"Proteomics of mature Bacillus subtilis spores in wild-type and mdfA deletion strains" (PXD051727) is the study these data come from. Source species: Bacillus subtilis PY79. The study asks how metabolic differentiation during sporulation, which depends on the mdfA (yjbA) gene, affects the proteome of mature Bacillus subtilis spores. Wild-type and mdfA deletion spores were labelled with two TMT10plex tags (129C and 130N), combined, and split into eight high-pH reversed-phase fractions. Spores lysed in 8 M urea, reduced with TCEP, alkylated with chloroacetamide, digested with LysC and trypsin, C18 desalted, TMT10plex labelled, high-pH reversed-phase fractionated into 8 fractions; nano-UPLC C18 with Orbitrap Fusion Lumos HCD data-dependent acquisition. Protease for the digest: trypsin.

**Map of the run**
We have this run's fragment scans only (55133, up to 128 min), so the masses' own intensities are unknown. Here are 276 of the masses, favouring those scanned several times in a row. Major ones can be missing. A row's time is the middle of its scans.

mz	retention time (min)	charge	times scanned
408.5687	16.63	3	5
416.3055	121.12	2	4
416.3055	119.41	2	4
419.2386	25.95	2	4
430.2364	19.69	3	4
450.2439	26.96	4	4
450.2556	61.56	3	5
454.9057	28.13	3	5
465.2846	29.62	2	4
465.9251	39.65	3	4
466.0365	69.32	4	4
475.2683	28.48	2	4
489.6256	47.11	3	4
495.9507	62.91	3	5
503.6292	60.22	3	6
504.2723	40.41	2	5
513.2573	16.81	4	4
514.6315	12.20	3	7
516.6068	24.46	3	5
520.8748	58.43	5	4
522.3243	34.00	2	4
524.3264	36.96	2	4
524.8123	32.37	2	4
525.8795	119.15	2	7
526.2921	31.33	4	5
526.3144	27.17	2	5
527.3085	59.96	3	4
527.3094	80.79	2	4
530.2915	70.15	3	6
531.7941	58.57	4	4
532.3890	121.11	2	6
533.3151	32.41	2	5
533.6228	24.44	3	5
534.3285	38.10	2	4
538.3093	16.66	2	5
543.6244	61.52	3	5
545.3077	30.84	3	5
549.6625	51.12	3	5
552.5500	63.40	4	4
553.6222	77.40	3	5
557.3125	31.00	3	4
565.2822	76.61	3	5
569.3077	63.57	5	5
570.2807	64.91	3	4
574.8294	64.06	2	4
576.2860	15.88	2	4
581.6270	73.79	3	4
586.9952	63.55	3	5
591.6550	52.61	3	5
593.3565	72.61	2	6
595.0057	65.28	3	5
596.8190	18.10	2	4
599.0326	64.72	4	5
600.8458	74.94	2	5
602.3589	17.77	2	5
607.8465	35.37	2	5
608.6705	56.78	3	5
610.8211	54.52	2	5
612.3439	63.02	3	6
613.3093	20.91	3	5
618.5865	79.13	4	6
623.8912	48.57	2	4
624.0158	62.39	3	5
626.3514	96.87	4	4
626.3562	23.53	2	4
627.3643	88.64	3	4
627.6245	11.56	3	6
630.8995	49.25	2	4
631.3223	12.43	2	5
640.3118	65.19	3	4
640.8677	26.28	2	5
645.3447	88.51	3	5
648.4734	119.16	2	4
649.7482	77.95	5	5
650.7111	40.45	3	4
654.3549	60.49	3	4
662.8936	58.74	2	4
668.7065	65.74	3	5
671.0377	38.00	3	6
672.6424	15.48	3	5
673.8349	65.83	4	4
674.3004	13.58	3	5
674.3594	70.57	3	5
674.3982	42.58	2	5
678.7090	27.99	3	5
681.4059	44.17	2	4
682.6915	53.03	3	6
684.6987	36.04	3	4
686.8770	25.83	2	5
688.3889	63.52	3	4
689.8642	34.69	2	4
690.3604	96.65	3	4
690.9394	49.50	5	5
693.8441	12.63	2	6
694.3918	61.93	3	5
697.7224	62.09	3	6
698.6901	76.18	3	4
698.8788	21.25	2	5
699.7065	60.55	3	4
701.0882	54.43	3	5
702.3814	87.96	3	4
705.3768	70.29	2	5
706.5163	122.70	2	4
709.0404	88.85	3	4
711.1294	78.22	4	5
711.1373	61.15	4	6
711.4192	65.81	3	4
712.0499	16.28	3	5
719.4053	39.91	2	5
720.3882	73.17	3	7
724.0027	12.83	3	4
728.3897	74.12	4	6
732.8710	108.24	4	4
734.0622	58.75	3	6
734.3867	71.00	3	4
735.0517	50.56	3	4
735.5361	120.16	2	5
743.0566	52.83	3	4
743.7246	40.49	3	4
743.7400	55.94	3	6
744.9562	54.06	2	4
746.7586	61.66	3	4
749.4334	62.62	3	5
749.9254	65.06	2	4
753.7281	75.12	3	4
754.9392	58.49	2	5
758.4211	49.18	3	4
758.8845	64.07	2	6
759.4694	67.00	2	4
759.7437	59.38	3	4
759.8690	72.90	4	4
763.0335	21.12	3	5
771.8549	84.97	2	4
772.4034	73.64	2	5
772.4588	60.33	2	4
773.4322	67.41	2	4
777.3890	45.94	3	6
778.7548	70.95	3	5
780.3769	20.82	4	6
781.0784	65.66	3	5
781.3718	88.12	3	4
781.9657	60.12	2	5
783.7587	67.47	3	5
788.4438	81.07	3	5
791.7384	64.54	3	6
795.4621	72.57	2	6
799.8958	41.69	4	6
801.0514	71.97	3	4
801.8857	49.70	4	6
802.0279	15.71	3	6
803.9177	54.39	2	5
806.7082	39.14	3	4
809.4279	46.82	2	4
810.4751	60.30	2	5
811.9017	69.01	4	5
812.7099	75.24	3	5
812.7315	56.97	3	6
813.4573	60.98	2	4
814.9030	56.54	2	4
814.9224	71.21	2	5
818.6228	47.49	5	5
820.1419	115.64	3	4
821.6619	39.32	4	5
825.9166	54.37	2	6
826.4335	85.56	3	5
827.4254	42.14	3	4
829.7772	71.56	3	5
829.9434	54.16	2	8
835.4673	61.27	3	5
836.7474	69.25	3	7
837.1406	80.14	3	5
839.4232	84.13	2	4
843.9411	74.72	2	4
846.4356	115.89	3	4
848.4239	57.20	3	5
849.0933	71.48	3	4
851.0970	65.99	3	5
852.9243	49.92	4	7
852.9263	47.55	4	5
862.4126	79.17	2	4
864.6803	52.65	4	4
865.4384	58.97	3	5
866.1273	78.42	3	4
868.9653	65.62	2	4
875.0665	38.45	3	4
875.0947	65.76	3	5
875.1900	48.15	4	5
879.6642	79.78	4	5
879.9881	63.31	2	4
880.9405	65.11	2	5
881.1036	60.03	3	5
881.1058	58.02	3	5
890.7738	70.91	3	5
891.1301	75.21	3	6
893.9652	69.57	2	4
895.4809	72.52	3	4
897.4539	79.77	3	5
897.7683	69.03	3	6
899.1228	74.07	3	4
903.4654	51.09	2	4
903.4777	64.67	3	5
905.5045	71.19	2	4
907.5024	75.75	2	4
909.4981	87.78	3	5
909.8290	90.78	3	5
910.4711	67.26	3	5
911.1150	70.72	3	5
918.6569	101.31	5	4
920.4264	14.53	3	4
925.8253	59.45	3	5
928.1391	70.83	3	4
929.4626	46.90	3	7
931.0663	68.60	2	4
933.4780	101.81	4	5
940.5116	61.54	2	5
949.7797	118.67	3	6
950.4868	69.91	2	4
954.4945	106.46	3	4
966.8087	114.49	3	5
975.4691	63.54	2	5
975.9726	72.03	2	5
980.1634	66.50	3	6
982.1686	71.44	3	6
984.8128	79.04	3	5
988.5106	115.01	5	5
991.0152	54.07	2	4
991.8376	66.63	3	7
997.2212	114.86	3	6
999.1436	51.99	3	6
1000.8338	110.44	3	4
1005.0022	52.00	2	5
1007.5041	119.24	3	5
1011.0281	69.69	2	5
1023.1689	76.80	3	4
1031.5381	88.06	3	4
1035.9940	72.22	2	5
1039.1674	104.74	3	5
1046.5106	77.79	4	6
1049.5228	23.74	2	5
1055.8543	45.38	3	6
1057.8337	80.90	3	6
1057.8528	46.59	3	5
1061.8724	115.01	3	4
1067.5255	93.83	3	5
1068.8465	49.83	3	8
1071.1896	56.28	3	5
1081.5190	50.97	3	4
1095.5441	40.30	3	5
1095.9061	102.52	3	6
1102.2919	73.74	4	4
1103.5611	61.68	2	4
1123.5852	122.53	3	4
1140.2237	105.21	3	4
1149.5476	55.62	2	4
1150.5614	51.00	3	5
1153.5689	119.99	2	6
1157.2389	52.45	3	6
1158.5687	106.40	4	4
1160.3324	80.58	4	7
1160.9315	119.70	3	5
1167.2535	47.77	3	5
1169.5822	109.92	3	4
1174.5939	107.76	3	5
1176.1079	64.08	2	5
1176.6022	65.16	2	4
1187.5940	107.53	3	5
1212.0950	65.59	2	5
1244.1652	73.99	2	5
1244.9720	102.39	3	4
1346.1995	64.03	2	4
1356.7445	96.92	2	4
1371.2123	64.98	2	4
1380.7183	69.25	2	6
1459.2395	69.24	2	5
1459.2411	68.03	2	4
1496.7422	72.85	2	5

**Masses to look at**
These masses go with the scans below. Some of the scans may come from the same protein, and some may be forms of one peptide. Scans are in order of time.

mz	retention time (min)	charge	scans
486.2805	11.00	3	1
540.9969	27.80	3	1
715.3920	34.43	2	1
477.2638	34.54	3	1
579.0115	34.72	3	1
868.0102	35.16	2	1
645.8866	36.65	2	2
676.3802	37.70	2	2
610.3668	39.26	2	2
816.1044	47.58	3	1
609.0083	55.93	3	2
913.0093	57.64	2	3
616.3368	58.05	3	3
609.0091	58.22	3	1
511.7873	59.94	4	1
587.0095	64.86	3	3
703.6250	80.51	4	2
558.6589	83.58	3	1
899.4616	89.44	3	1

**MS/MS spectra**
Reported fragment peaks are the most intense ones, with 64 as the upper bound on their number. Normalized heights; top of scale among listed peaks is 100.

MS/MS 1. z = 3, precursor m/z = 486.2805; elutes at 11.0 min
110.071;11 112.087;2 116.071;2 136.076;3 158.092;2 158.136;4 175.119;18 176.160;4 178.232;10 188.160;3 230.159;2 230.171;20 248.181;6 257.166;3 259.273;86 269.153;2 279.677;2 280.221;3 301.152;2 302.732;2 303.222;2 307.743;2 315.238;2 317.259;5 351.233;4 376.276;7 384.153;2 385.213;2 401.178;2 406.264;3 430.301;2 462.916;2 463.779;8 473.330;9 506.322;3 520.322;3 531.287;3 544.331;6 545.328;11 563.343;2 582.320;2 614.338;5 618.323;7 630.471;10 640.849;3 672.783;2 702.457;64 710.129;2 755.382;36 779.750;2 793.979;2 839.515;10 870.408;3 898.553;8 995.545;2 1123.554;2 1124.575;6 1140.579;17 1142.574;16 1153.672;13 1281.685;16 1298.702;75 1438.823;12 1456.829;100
First choice: (tmt)-K(tmt)DHSLNER
Estimated confidence: confident, 99%
Alternative assignments: none in contention
Protein: Ribonuclease Y (rny, O31774)
Annotated peaks: 110.071: imm. H | 112.087: imm. R-NH3 | 158.092: y1-NH3 | 175.119: y1 | 230.171: intact tag | 301.152: y5-NH3++ | 401.178: y3-NH3 | 463.779: b4++ | 520.322: b5++ | 531.287: y4 | 618.323: y5 | 702.457: b2 | 755.382: y6 | 839.515: b3 | 870.408: y7 | 1153.672: b6 | 1456.829: parent

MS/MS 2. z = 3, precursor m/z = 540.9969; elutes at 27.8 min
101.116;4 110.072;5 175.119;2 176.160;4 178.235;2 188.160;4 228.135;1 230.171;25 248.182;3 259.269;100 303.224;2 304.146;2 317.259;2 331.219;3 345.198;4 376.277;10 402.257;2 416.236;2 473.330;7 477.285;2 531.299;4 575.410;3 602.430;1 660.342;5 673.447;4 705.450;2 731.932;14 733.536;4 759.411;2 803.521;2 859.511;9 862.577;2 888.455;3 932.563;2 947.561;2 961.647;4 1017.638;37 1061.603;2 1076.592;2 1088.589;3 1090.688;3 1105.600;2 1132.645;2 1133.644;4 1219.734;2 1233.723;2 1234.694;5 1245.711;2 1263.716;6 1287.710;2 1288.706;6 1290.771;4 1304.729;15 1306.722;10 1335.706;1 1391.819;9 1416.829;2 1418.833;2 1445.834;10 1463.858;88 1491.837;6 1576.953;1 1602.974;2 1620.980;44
First choice: (tmt)-TAEEVEK(tmt)K(tmt)
Estimated confidence: fairly confident, 90%
Alternative assignments: none in contention
Protein: Foldase protein PrsA (prsA, P24327)
Annotated peaks: 230.171: intact tag | 303.224: a1 | 331.219: b1 | 376.277: y1 | 402.257: b2 | 531.299: b3 | 660.342: b4 | 733.536: y2 | 759.411: b5 | 862.577: y3 | 888.455: b6 | 961.647: y4 | 1090.688: y5 | 1219.734: y6 | 1245.711: b7 | 1290.771: y7 | 1620.980: parent

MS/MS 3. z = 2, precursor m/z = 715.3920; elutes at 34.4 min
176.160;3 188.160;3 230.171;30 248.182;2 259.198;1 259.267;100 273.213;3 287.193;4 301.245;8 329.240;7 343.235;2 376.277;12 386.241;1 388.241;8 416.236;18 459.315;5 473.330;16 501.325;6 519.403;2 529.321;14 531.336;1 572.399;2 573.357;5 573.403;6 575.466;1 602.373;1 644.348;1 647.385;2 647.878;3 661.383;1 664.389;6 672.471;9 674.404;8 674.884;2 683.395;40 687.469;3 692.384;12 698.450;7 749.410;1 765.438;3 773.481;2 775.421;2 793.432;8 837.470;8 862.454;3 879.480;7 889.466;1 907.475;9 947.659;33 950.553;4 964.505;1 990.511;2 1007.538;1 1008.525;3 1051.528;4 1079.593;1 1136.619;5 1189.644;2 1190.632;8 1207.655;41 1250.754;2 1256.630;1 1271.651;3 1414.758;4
First choice: (tmt)-GELYTNM(ox)K(tmt)
Estimated confidence: confident, 99%
Alternative assignments: none in contention
Protein: Foldase protein PrsA (prsA, P24327)
Annotated peaks: 230.171: intact tag | 259.198: a1 | 287.193: b1 | 376.277: y1 | 388.241: a2 | 416.236: b2 | 459.315: y2-CH4SO | 501.325: a3 | 529.321: b3 | 573.357: y3-CH4SO | 664.389: a4 | 674.404: y4-CH4SO | 683.395: parent-CH4SO++ | 692.384: b4 | 765.438: a5 | 775.421: b5-H2O | 793.432: b5 | 837.470: y5-CH4SO | 879.480: a6 | 889.466: b6-H2O | 907.475: b6 | 950.553: y6-CH4SO | 990.511: b7-CH4SO | 1079.593: y7-CH4SO

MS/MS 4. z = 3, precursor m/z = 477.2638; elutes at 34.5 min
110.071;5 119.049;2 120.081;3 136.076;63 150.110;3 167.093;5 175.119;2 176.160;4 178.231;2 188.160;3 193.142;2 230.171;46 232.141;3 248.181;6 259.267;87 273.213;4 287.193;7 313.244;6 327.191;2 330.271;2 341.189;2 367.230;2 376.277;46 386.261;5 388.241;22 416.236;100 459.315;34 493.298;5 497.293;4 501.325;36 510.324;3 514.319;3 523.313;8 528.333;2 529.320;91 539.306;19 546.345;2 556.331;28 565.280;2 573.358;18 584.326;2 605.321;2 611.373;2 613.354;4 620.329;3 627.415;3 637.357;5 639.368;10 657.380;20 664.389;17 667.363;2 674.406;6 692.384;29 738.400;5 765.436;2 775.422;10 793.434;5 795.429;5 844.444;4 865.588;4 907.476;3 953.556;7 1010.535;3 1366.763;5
Same neutral mass as scan 3, in a different charge state and at about the same time. Recurring here: scan 3's b1, b2, b3, b4, b5, b6 and y1.
First choice: (tmt)-GELYTNM(ox)K(tmt)
Estimated confidence: confident, 99%
Alternative assignments: none in contention
Protein: Foldase protein PrsA (prsA, P24327)
Annotated peaks: 136.076: imm. Y | 230.171: intact tag | 287.193: b1 | 376.277: y1 | 388.241: a2 | 416.236: b2 | 459.315: y2-CH4SO | 501.325: a3 | 523.313: y2 | 529.320: b3 | 573.358: y3-CH4SO | 620.329: y3-NH3 | 637.357: y3 | 664.389: a4 | 674.406: y4-CH4SO | 692.384: b4 | 738.400: y4 | 765.436: a5 | 775.422: b5-H2O | 793.434: b5 | 907.476: b6

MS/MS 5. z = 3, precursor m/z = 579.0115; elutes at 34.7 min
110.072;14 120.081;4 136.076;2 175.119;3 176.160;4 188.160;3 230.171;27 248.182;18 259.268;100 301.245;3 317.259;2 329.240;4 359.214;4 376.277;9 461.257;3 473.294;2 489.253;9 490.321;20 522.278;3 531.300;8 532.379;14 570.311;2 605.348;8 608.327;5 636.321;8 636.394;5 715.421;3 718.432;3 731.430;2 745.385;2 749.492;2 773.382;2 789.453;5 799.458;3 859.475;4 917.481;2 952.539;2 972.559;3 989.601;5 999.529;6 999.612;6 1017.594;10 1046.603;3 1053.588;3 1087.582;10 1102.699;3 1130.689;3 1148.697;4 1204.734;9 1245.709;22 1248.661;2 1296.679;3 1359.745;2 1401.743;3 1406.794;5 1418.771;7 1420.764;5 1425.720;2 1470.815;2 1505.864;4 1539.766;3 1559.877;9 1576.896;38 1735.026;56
First choice: (tmt)-VSDK(tmt)EIDNK(tmt)
Estimated confidence: confident, 99%
Alternative assignments: none in contention
Protein: Foldase protein PrsA (prsA, P24327)
Annotated peaks: 230.171: intact tag | 301.245: a1 | 329.240: b1 | 376.277: y1 | 473.294: y2-NH3 | 490.321: y2 | 531.300: b3 | 605.348: y3 | 718.432: y4 | 989.601: a5 | 1017.594: b5 | 1130.689: b6 | 1204.734: y6 | 1245.709: b7 | 1359.745: b8 | 1406.794: y8 | 1735.026: parent

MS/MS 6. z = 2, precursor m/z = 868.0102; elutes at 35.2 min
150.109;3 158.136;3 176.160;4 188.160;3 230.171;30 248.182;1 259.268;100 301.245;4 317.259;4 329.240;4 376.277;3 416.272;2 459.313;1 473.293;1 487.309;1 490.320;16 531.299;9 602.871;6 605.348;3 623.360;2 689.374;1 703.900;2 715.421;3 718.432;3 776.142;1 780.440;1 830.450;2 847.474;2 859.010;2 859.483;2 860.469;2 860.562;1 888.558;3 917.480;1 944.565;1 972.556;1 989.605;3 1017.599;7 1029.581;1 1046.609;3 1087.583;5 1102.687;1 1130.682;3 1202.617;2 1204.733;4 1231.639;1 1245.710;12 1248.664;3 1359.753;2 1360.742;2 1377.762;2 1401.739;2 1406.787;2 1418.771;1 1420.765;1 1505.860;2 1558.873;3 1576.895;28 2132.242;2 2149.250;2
The same neutral mass as scan 5, in a different charge state and at about the same time. The peaks in common include that scan's b7, b8, y1, y2, y3, y4, y6 and y8.
First choice: (tmt)-VSDK(tmt)EIDNK(tmt)
Estimated confidence: confident, 99%
Alternative assignments: none in contention
Protein: Foldase protein PrsA (prsA, P24327)
Annotated peaks: 230.171: intact tag | 301.245: a1 | 329.240: b1 | 376.277: y1 | 416.272: b2 | 473.293: y2-NH3 | 490.320: y2 | 531.299: b3 | 602.871: y6++ | 605.348: y3 | 623.360: b7++ | 703.900: y8++ | 715.421: DK(tmt)EI internal | 718.432: y4 | 830.450: y5-NH3 | 847.474: y5 | 859.010: parent-H2O++ | 860.562: a4 | 888.558: b4 | 989.605: a5 | 1017.599: b5 | 1102.687: a6 | 1130.682: b6 | 1204.733: y6 | 1245.710: b7 | 1359.753: b8 | 1406.787: y8

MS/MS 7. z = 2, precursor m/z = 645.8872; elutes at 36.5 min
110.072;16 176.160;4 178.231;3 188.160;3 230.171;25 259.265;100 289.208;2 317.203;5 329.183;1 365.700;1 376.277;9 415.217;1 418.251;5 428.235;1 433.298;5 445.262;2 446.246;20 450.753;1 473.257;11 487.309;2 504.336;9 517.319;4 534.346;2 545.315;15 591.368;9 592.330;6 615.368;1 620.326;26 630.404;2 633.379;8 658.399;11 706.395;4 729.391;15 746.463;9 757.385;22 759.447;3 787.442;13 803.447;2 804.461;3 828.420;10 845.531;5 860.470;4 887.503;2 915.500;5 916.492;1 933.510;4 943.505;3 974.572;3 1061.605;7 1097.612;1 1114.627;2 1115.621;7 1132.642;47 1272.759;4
First choice: (tmt)-SEVLEQK(tmt)
Estimated confidence: confident, 99%
Alternative assignments: none in contention
Protein: Foldase protein PrsA (prsA, P24327)
Annotated peaks: 230.171: intact tag | 289.208: a1 | 317.203: b1 | 376.277: y1 | 418.251: a2 | 428.235: b2-H2O | 446.246: b2 | 487.309: y2-NH3 | 504.336: y2 | 517.319: a3 | 545.315: b3 | 615.368: y3-H2O | 630.404: a4 | 633.379: y3 | 658.399: b4 | 746.463: y4 | 759.447: a5 | 787.442: b5 | 845.531: y5 | 887.503: a6 | 915.500: b6 | 974.572: y6

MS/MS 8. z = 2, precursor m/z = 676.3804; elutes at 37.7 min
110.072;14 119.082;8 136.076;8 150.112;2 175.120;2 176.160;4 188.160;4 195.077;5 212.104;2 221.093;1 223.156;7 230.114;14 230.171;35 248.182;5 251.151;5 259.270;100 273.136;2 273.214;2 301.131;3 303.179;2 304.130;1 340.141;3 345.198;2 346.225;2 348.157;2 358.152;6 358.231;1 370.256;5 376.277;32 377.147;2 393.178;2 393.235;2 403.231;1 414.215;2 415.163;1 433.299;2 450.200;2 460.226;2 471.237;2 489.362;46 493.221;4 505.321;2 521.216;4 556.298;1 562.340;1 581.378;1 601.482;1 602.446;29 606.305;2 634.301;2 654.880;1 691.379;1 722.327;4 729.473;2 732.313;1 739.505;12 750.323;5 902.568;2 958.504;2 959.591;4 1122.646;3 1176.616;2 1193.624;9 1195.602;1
First choice: TQYGYHIIK(tmt)
Estimated confidence: confident, 99%
Alternative assignments: none in contention
Protein: Foldase protein PrsA (prsA, P24327)
Annotated peaks: 110.072: imm. H | 136.076: imm. Y | 212.104: b2-H2O | 221.093: YG internal | 223.156: HI-CO internal | 230.114: b2 | 230.171: intact tag | 251.151: HI internal | 273.136: YH-CO internal | 301.131: YH internal | 358.152: GYH internal | 370.256: y4++ | 376.277: y1 | 393.178: b3 | 414.215: YHI internal | 450.200: b4 | 471.237: GYHI internal | 489.362: y2 | 521.216: YGYH internal | 602.446: y3 | 722.327: a6 | 732.313: b6-H2O | 739.505: y4 | 750.323: b6 | 902.568: y5 | 959.591: y6 | 1122.646: y7

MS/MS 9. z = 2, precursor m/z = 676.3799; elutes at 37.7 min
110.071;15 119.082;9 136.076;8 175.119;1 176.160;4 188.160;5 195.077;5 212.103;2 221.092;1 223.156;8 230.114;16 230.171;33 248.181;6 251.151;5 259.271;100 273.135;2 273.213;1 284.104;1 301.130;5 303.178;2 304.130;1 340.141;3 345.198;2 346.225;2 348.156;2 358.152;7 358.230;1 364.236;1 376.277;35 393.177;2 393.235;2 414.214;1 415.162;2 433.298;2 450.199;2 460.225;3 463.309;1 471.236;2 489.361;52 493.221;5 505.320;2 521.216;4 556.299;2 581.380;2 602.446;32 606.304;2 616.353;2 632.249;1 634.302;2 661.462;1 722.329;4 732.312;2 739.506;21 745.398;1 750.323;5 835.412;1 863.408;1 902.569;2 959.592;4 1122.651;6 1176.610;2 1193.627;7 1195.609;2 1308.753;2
The same precursor as scan 8 and at about the same time. The peaks in common include that scan's b6, y1, y2, y3, y4, y5, y6 and y7.
First choice: TQYGYHIIK(tmt)
Estimated confidence: confident, 99%
Alternative assignments: none in contention
Protein: Foldase protein PrsA (prsA, P24327)
Annotated peaks: 110.071: imm. H | 136.076: imm. Y | 212.103: b2-H2O | 221.092: YG internal | 223.156: HI-CO internal | 230.114: b2 | 230.171: intact tag | 251.151: HI internal | 273.135: YH-CO internal | 301.130: YH internal | 358.152: GYH internal | 364.236: HII internal | 376.277: y1 | 393.177: b3 | 414.214: YHI internal | 450.199: b4 | 471.236: GYHI internal | 489.361: y2 | 521.216: YGYH internal | 602.446: y3 | 722.329: a6 | 732.312: b6-H2O | 739.506: y4 | 750.323: b6 | 835.412: a7 | 863.408: b7 | 902.569: y5 | 959.592: y6 | 1122.651: y7

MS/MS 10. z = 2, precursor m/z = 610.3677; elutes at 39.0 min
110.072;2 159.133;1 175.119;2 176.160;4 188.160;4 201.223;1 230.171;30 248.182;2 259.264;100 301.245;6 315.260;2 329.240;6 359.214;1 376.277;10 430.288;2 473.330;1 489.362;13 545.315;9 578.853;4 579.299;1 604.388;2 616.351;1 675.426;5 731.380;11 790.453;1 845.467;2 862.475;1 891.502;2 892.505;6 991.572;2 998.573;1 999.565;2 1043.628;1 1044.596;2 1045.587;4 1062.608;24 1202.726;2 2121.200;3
First choice: (tmt)-VTDADIK(tmt)
Estimated confidence: confident, 99%
Alternative assignments: none in contention
Protein: Foldase protein PrsA (prsA, P24327)
Annotated peaks: 230.171: intact tag | 301.245: a1 | 329.240: b1 | 376.277: y1 | 430.288: b2 | 489.362: y2 | 545.315: b3 | 604.388: y3 | 616.351: b4 | 675.426: y4 | 731.380: b5 | 790.453: y5 | 891.502: y6

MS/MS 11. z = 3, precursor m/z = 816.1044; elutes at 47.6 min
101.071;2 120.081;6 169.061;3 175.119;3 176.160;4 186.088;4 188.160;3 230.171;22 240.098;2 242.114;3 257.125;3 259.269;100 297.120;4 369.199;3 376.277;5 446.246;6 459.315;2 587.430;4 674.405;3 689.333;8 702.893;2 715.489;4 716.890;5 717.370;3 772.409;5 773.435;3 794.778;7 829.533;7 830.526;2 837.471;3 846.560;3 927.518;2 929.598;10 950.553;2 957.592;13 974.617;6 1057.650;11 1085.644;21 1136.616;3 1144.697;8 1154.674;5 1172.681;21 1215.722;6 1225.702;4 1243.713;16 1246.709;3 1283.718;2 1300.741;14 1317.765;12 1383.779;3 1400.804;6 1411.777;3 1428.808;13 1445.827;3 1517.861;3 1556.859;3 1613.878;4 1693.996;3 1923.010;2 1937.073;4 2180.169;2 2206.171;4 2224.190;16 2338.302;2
First choice: (tmt)-TDAGDVTK(tmt)GELYTNM(ox)K(tmt)
Estimated confidence: fairly confident, 90%
Alternative assignments: none in contention
Protein: Foldase protein PrsA (prsA, P24327)
Annotated peaks: 230.171: intact tag | 376.277: y1 | 446.246: b2 | 459.315: y2-CH4SO | 674.405: y4-CH4SO | 689.333: b5 | 716.890: b10++ | 773.435: b11++ | 794.778: parent-CH4SO+++ | 837.471: y5-CH4SO | 950.553: y6-CH4SO | 1136.616: y8-CH4SO | 1246.709: b8 | 1693.996: y11-CH4SO | 1937.073: y14-CH4SO

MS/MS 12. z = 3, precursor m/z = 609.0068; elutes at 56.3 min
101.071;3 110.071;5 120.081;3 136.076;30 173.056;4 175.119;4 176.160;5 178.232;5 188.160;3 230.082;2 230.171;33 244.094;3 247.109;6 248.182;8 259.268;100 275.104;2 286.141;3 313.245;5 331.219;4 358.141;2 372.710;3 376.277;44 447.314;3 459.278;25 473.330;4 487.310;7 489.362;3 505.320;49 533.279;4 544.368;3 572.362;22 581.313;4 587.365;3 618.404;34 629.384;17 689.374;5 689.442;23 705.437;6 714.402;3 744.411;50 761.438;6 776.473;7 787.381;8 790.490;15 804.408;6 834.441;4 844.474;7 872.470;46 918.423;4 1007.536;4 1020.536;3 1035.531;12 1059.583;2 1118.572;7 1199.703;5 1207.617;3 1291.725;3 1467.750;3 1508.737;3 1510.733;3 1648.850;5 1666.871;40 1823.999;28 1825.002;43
First choice: (tmt)-TQLGDQYTALEK(tmt)
Estimated confidence: confident, 99%
Alternative assignments: none in contention
Protein: Foldase protein PrsA (prsA, P24327)
Annotated peaks: 101.071: imm. Q | 136.076: imm. Y | 173.056: GD internal | 230.171: intact tag | 244.094: DQ internal | 286.141: LGD internal | 331.219: b1 | 376.277: y1 | 459.278: b2 | 487.310: y2-H2O | 505.320: y2 | 544.368: a3 | 572.362: b3 | 618.404: y3 | 629.384: b4 | 689.442: y4 | 744.411: b5 | 790.490: y5 | 844.474: a6 | 872.470: b6 | 1007.536: a7 | 1035.531: b7 | 1118.572: b8-H2O | 1207.617: b9
Probably mixed in: (tmt)-STDRDMIASLEK(tmt) (3+), giving 533.279: b3 | 705.437: y4 | 776.473: y5 | 804.408: b5 | 1291.725: y9

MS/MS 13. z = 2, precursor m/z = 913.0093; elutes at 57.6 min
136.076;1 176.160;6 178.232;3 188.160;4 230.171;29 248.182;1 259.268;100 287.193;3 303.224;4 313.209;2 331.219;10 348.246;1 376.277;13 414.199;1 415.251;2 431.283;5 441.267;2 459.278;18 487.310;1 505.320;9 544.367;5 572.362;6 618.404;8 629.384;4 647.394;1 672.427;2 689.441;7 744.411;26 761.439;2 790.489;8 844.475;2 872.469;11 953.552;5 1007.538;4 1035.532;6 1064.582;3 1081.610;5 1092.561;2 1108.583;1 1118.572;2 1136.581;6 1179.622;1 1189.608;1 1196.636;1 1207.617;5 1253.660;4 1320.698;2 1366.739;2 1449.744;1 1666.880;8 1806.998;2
Same neutral mass as scan 12, at another charge. The peaks in common include that scan's b6, b7, b9, y1, y2, y3, y4 and y5.
First choice: (tmt)-TQLGDQYTALEK(tmt)
Estimated confidence: confident, 99%
Alternative assignments: none in contention
Protein: Foldase protein PrsA (prsA, P24327)
Annotated peaks: 136.076: imm. Y | 230.171: intact tag | 303.224: a1 | 331.219: b1 | 376.277: y1 | 414.199: QLGD internal | 431.283: a2 | 441.267: b2-H2O | 459.278: b2 | 487.310: y2-H2O | 505.320: y2 | 544.367: a3 | 572.362: b3 | 618.404: y3 | 629.384: b4 | 689.441: y4 | 744.411: b5 | 790.489: y5 | 844.475: a6 | 872.469: b6 | 953.552: y6 | 1007.538: a7 | 1035.532: b7 | 1064.582: y7-NH3 | 1081.610: y7 | 1108.583: a8 | 1118.572: b8-H2O | 1136.581: b8 | 1179.622: y8-NH3 | 1189.608: b9-H2O | 1196.636: y8 | 1207.617: b9 | 1253.660: y9 | 1320.698: b10 | 1366.739: y10 | 1449.744: b11

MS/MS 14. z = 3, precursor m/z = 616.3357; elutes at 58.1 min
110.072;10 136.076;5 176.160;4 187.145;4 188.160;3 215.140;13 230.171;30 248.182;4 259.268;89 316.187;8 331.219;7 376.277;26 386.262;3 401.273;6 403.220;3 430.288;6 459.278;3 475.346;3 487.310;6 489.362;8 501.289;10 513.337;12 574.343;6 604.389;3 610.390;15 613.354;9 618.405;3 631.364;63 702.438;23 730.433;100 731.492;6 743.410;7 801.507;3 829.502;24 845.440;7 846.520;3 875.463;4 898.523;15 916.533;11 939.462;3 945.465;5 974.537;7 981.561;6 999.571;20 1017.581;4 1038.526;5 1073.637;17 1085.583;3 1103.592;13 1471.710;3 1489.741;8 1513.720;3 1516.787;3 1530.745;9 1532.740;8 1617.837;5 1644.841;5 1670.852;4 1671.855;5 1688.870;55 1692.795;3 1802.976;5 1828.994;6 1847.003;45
First choice: none found

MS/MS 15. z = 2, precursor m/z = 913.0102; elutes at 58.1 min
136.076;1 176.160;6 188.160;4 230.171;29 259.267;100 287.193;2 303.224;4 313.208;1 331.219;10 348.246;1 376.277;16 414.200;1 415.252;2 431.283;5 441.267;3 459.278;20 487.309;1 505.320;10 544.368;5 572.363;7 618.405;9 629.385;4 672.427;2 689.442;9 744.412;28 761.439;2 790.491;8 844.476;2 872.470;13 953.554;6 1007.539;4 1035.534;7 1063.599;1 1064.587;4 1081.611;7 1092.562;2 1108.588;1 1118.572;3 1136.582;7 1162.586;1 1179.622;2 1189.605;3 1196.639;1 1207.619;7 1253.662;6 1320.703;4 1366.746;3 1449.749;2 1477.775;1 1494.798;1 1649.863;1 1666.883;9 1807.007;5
The same precursor as scan 13. Recurring here: that scan's y3, y4, y5, y6, y7, y8, y9 and y10.
First choice: (tmt)-TQLGDQYTALEK(tmt)
Estimated confidence: confident, 99%
Alternative assignments: none in contention
Protein: Foldase protein PrsA (prsA, P24327)
Annotated peaks: 136.076: imm. Y | 230.171: intact tag | 303.224: a1 | 331.219: b1 | 376.277: y1 | 414.200: QLGD internal | 431.283: a2 | 441.267: b2-H2O | 459.278: b2 | 487.309: y2-H2O | 505.320: y2 | 544.368: a3 | 572.363: b3 | 618.405: y3 | 629.385: b4 | 689.442: y4 | 744.412: b5 | 790.491: y5 | 844.476: a6 | 872.470: b6 | 953.554: y6 | 1007.539: a7 | 1035.534: b7 | 1063.599: y7-H2O | 1064.587: y7-NH3 | 1081.611: y7 | 1108.588: a8 | 1118.572: b8-H2O | 1136.582: b8 | 1179.622: y8-NH3 | 1189.605: b9-H2O | 1196.639: y8 | 1207.619: b9 | 1253.662: y9 | 1320.703: b10 | 1366.746: y10 | 1449.749: b11 | 1477.775: y11-NH3 | 1494.798: y11

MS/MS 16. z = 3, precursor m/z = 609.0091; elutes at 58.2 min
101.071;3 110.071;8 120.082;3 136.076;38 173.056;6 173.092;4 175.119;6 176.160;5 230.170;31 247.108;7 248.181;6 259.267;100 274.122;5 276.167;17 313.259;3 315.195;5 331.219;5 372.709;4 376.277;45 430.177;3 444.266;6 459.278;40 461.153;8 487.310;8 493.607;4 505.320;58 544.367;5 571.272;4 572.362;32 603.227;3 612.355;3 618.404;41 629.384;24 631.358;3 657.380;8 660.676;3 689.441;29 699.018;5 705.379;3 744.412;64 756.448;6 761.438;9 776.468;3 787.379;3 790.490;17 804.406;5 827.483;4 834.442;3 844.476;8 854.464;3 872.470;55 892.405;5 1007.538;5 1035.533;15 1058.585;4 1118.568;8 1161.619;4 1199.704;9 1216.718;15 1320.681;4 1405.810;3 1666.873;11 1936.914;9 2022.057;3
Same neutral mass as scan 15, in a different charge state and at about the same time. Recurring here: scan 15's b5, b6, b7, y1, y2, y3, y4 and y5.
First choice: (tmt)-TQLGDQYTALEK(tmt)
Estimated confidence: confident, 99%
Alternative assignments: none in contention
Protein: Foldase protein PrsA (prsA, P24327)
Annotated peaks: 101.071: imm. Q | 136.076: imm. Y | 173.056: GD internal | 173.092: TA internal | 230.170: intact tag | 331.219: b1 | 376.277: y1 | 459.278: b2 | 487.310: y2-H2O | 505.320: y2 | 544.367: a3 | 572.362: b3 | 612.355: b4-NH3 | 618.404: y3 | 629.384: b4 | 689.441: y4 | 744.412: b5 | 790.490: y5 | 844.476: a6 | 854.464: b6-H2O | 872.470: b6 | 1007.538: a7 | 1035.533: b7 | 1118.568: b8-H2O

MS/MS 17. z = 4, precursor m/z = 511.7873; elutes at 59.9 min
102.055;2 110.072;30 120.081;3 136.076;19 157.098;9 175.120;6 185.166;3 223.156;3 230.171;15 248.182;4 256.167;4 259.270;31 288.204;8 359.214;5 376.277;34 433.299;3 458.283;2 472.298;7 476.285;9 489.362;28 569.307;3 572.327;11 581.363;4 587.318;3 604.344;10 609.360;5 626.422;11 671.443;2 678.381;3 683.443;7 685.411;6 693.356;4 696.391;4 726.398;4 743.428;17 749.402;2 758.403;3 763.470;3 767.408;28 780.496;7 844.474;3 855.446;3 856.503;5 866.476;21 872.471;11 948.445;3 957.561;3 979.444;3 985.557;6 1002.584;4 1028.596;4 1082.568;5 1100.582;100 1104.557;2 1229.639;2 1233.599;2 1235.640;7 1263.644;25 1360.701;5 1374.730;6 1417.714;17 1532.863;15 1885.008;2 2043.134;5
First choice: (tmt)-RIEDELDYPGHIK(tmt) via the M+1 peak
Estimated confidence: confident, 99%
Alternative assignments: none in contention
Protein: Ribonuclease Y (rny, O31774)
Annotated peaks: 102.055: imm. E | 110.072: imm. H | 136.076: imm. Y | 230.171: intact tag | 376.277: y1 | 489.362: y2 | 626.422: y3 | 683.443: y4 | 726.398: b4-NH3 | 743.428: b4 | 763.470: y5-NH3 | 780.496: y5 | 844.474: a5 | 855.446: b5-NH3 | 872.471: b5 | 957.561: a6 | 985.557: b6 | 1082.568: b7-H2O | 1100.582: b7 | 1263.644: b8 | 1360.701: b9 | 1417.714: b10 | 2043.134: parent

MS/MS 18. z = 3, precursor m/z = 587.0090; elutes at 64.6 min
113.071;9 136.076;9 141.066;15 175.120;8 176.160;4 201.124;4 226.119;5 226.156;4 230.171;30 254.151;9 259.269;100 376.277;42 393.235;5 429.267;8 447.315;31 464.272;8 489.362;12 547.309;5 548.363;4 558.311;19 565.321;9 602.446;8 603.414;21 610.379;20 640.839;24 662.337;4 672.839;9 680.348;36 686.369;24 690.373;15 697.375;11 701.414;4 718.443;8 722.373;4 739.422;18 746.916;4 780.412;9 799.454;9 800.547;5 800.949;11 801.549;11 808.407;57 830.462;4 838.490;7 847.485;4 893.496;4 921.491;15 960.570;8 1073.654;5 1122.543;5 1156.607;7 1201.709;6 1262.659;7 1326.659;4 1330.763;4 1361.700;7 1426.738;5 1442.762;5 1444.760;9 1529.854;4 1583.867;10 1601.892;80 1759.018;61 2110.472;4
First choice: (tmt)-GAAEQILEDAK(tmt)R
Estimated confidence: confident, 99%
Alternative assignments: none in contention
Protein: Ribonuclease Y (rny, O31774)
Annotated peaks: 175.120: y1 | 230.171: intact tag | 429.267: b3 | 558.311: b4 | 603.414: y3 | 686.369: b5 | 701.414: y4-NH3 | 718.443: y4 | 799.454: b6 | 830.462: y5-NH3 | 847.485: y5 | 960.570: y6 | 1073.654: y7 | 1156.607: b9 | 1201.709: y8 | 1330.763: y9 | 1759.018: parent
Probably mixed in: (tmt)-YATDQIVEYAK(tmt) (3+), giving 376.277: y1 | 447.315: y2 | 464.272: b2 | 565.321: b3 | 610.379: y3 | 680.348: b4 | 739.422: y4 | 808.407: b5 | 838.490: y5 | 921.491: b6

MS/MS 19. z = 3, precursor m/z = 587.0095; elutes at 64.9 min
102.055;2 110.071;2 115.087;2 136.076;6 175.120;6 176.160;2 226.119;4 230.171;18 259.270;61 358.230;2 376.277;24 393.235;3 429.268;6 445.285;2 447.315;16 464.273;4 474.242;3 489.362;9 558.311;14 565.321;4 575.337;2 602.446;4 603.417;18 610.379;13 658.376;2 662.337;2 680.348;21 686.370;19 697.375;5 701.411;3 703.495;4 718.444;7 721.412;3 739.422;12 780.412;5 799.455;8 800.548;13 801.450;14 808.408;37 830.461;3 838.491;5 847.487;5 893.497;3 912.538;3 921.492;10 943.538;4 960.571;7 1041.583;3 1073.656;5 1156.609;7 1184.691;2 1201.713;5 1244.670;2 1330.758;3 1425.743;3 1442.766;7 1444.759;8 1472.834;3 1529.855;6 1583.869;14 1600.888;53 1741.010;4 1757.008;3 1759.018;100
The same precursor as scan 18 and at about the same time. The peaks in common include that scan's y1, y3, y4, y5, y6, y7, y8 and y9.
First choice: (tmt)-GAAEQILEDAK(tmt)R
Estimated confidence: confident, 99%
Alternative assignments: none in contention
Protein: Ribonuclease Y (rny, O31774)
Annotated peaks: 102.055: imm. E | 175.120: y1 | 230.171: intact tag | 358.230: b2 | 429.268: b3 | 558.311: b4 | 603.417: y3 | 658.376: a5 | 686.370: b5 | 718.444: y4 | 799.455: b6 | 830.461: y5-NH3 | 847.487: y5 | 912.538: b7 | 943.538: y6-NH3 | 960.571: y6 | 1041.583: b8 | 1073.656: y7 | 1156.609: b9 | 1184.691: y8-NH3 | 1201.713: y8 | 1330.758: y9 | 1472.834: y11 | 1759.018: parent
Probably mixed in: (tmt)-YATDQIVEYAK(tmt) (3+), giving 376.277: y1 | 447.315: y2 | 464.273: b2 | 565.321: b3 | 610.379: y3 | 680.348: b4 | 739.422: y4 | 808.408: b5 | 838.491: y5 | 921.492: b6

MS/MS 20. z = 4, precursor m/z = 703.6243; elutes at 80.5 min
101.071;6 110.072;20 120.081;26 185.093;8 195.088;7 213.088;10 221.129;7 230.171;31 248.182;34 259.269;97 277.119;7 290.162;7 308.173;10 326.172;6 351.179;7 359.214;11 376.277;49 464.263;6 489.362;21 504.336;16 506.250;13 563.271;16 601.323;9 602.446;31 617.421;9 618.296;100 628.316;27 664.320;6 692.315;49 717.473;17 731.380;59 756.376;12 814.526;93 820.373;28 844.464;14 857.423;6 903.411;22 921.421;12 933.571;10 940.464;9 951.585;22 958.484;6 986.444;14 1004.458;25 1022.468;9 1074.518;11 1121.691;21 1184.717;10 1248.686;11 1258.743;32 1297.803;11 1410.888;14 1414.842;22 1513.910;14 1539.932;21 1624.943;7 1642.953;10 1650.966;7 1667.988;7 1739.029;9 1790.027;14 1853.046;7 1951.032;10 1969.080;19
First choice: (tmt)-EM(ox)GEQTTFEVGVHGLHPDLIK(tmt)
Estimated confidence: confident, 99%
Alternative assignments: none in contention
Protein: Ribonuclease Y (rny, O31774)
Annotated peaks: 101.071: imm. Q | 110.072: imm. H | 120.081: imm. F | 185.093: PD-CO internal | 195.088: HG internal | 213.088: PD internal | 230.171: intact tag | 277.119: FE internal | 308.173: HGL internal | 326.172: PDL internal | 351.179: GVHG internal | 359.214: b1 | 376.277: y1 | 489.362: y2 | 506.250: b2 | 563.271: b3 | 602.446: y3 | 628.316: b4-CH4SO | 664.320: a4 | 692.315: b4 | 717.473: y4 | 756.376: b5-CH4SO | 814.526: y5 | 820.373: b5 | 857.423: b6-CH4SO | 903.411: b6-H2O | 921.421: b6 | 933.571: y6-H2O | 951.585: y6 | 1004.458: b7-H2O | 1022.468: b7 | 1121.691: y8 | 1258.743: y9 | 1414.842: y11 | 1513.910: y12 | 1624.943: y13-H2O | 1642.953: y13 | 1790.027: y14

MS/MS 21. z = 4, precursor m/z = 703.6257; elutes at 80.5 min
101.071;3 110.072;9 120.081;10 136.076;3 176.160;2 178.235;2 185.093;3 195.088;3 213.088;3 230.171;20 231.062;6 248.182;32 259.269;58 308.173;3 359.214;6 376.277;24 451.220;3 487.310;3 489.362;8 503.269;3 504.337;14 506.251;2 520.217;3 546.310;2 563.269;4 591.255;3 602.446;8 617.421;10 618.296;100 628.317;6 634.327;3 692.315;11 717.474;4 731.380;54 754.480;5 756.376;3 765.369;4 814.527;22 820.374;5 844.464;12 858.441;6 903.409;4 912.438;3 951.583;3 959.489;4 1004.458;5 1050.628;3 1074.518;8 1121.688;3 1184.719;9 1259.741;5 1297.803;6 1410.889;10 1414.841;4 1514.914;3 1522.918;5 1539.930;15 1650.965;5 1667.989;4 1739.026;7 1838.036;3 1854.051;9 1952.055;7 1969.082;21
Same precursor as scan 20 and at about the same time. The peaks in common include that scan's y1, y2, y3, y4, y5, y6, y8 and y11.
First choice: (tmt)-EM(ox)GEQTTFEVGVHGLHPDLIK(tmt)
Estimated confidence: confident, 99%
Alternative assignments: none in contention
Protein: Ribonuclease Y (rny, O31774)
Annotated peaks: 101.071: imm. Q | 110.072: imm. H | 120.081: imm. F | 230.171: intact tag | 308.173: HGL internal | 359.214: b1 | 376.277: y1 | 489.362: y2 | 506.251: b2 | 563.269: b3 | 602.446: y3 | 628.317: b4-CH4SO | 692.315: b4 | 717.474: y4 | 756.376: b5-CH4SO | 814.527: y5 | 820.374: b5 | 903.409: b6-H2O | 951.583: y6 | 1004.458: b7-H2O | 1121.688: y8 | 1414.841: y11

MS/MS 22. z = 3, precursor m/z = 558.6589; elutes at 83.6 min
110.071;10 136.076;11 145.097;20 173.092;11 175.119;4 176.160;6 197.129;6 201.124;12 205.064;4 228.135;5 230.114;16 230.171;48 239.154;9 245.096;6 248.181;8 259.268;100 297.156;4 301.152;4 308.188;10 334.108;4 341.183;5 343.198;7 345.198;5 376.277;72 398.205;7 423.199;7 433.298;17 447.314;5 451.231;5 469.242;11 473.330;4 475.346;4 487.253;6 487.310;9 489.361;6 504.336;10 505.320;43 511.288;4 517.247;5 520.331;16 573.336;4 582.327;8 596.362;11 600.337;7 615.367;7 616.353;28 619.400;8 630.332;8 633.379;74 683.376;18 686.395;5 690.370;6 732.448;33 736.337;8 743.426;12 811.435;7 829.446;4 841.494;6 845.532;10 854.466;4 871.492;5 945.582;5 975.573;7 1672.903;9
First choice: TAGASVLTQLVQEK(tmt)
Estimated confidence: confident, 99%
Alternative assignments: none in contention
Protein: Foldase protein PrsA (prsA, P24327)
Annotated peaks: 145.097: a2 | 173.092: b2 | 228.135: VQ internal | 230.114: b3 | 230.171: intact tag | 301.152: b4 | 308.188: y3-H2O++ | 343.198: LTQ internal | 376.277: y1 | 469.242: b6-H2O | 487.253: b6 | 487.310: y2-H2O | 505.320: y2 | 582.327: b7-H2O | 600.337: b7 | 615.367: y3-H2O | 616.353: y3-NH3 | 633.379: y3 | 683.376: b8-H2O | 732.448: y4 | 811.435: b9-H2O | 829.446: b9 | 845.532: y5

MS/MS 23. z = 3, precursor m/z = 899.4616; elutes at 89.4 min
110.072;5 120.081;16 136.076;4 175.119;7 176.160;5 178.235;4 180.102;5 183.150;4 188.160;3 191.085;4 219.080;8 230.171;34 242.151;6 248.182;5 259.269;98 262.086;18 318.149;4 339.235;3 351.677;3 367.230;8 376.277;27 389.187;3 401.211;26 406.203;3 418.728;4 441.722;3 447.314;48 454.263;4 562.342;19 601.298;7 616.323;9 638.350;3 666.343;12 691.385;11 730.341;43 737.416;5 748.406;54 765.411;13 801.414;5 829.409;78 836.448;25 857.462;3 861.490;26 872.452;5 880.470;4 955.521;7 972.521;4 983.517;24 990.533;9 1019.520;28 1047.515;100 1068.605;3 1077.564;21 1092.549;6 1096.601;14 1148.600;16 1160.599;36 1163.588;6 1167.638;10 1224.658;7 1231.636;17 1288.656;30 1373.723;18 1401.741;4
First choice: (tmt)-HSM(ox)EVAFLAGLM(ox)ASELGEDAK(tmt)
Estimated confidence: confident, 99%
Alternative assignments: none in contention
Protein: Ribonuclease Y (rny, O31774)
Annotated peaks: 110.072: imm. H | 120.081: imm. F | 191.085: M(ox)A-CO internal | 219.080: M(ox)A internal | 230.171: intact tag | 242.151: LAG internal | 318.149: GLM(ox) internal | 339.235: a1 | 367.230: b1 | 376.277: y1 | 389.187: AGLM(ox) internal | 406.203: b5-H2O++ | 441.722: b6-H2O++ | 447.314: y2 | 454.263: b2 | 562.342: y3 | 601.298: b3 | 616.323: b9++ | 666.343: b4-CH4SO | 691.385: y4 | 730.341: b4 | 748.406: y5 | 765.411: b5-CH4SO | 801.414: b13-H2O++ | 829.409: b5 | 836.448: b6-CH4SO | 861.490: y6 | 972.521: y7-H2O | 983.517: b7-CH4SO | 990.533: y7 | 1019.520: a7 | 1047.515: b7 | 1077.564: y8 | 1096.601: b8-CH4SO | 1148.600: y9 | 1160.599: b8 | 1167.638: b9-CH4SO | 1224.658: b10-CH4SO | 1231.636: b9 | 1288.656: b10 | 1401.741: b11

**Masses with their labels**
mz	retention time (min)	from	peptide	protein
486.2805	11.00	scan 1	(tmt)-K(tmt)DHSLNER	rny
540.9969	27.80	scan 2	(tmt)-TAEEVEK(tmt)K(tmt)	prsA
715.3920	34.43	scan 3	(tmt)-GELYTNM(ox)K(tmt)	prsA
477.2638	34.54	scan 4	(tmt)-GELYTNM(ox)K(tmt)	prsA
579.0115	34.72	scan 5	(tmt)-VSDK(tmt)EIDNK(tmt)	prsA
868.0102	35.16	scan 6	(tmt)-VSDK(tmt)EIDNK(tmt)	prsA
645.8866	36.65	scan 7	(tmt)-SEVLEQK(tmt)	prsA
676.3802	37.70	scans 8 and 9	TQYGYHIIK(tmt)	prsA
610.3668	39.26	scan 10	(tmt)-VTDADIK(tmt)	prsA
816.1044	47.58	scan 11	(tmt)-TDAGDVTK(tmt)GELYTNM(ox)K(tmt)	prsA
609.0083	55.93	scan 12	(tmt)-TQLGDQYTALEK(tmt)	prsA
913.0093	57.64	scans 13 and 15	(tmt)-TQLGDQYTALEK(tmt)	prsA
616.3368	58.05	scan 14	not assigned	-
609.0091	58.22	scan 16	(tmt)-TQLGDQYTALEK(tmt)	prsA
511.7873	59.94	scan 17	(tmt)-RIEDELDYPGHIK(tmt) via the M+1 peak	rny
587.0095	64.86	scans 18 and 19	(tmt)-GAAEQILEDAK(tmt)R	rny
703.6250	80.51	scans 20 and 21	(tmt)-EM(ox)GEQTTFEVGVHGLHPDLIK(tmt)	rny
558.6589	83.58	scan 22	TAGASVLTQLVQEK(tmt)	prsA
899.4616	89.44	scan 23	(tmt)-HSM(ox)EVAFLAGLM(ox)ASELGEDAK(tmt)	rny

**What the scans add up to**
- Scans 1, 17, 18, 19, 20, 21 and 23: 5 peptides of Ribonuclease Y (rny, O31774). These scans cover residues 38-49, 115-122, 301-321, 339-359 and 494-506 of its 520 residues.
- Scans 2, 3, 4, 5, 6, 7, 8, 9, 10, 11, 12, 13, 15, 16 and 22: 9 peptides of Foldase protein PrsA (prsA, P24327). These scans cover residues 31-46, 48-61, 69-77, 83-94, 121-127, 149-156, 213-221 and 238-244 of its 292 residues.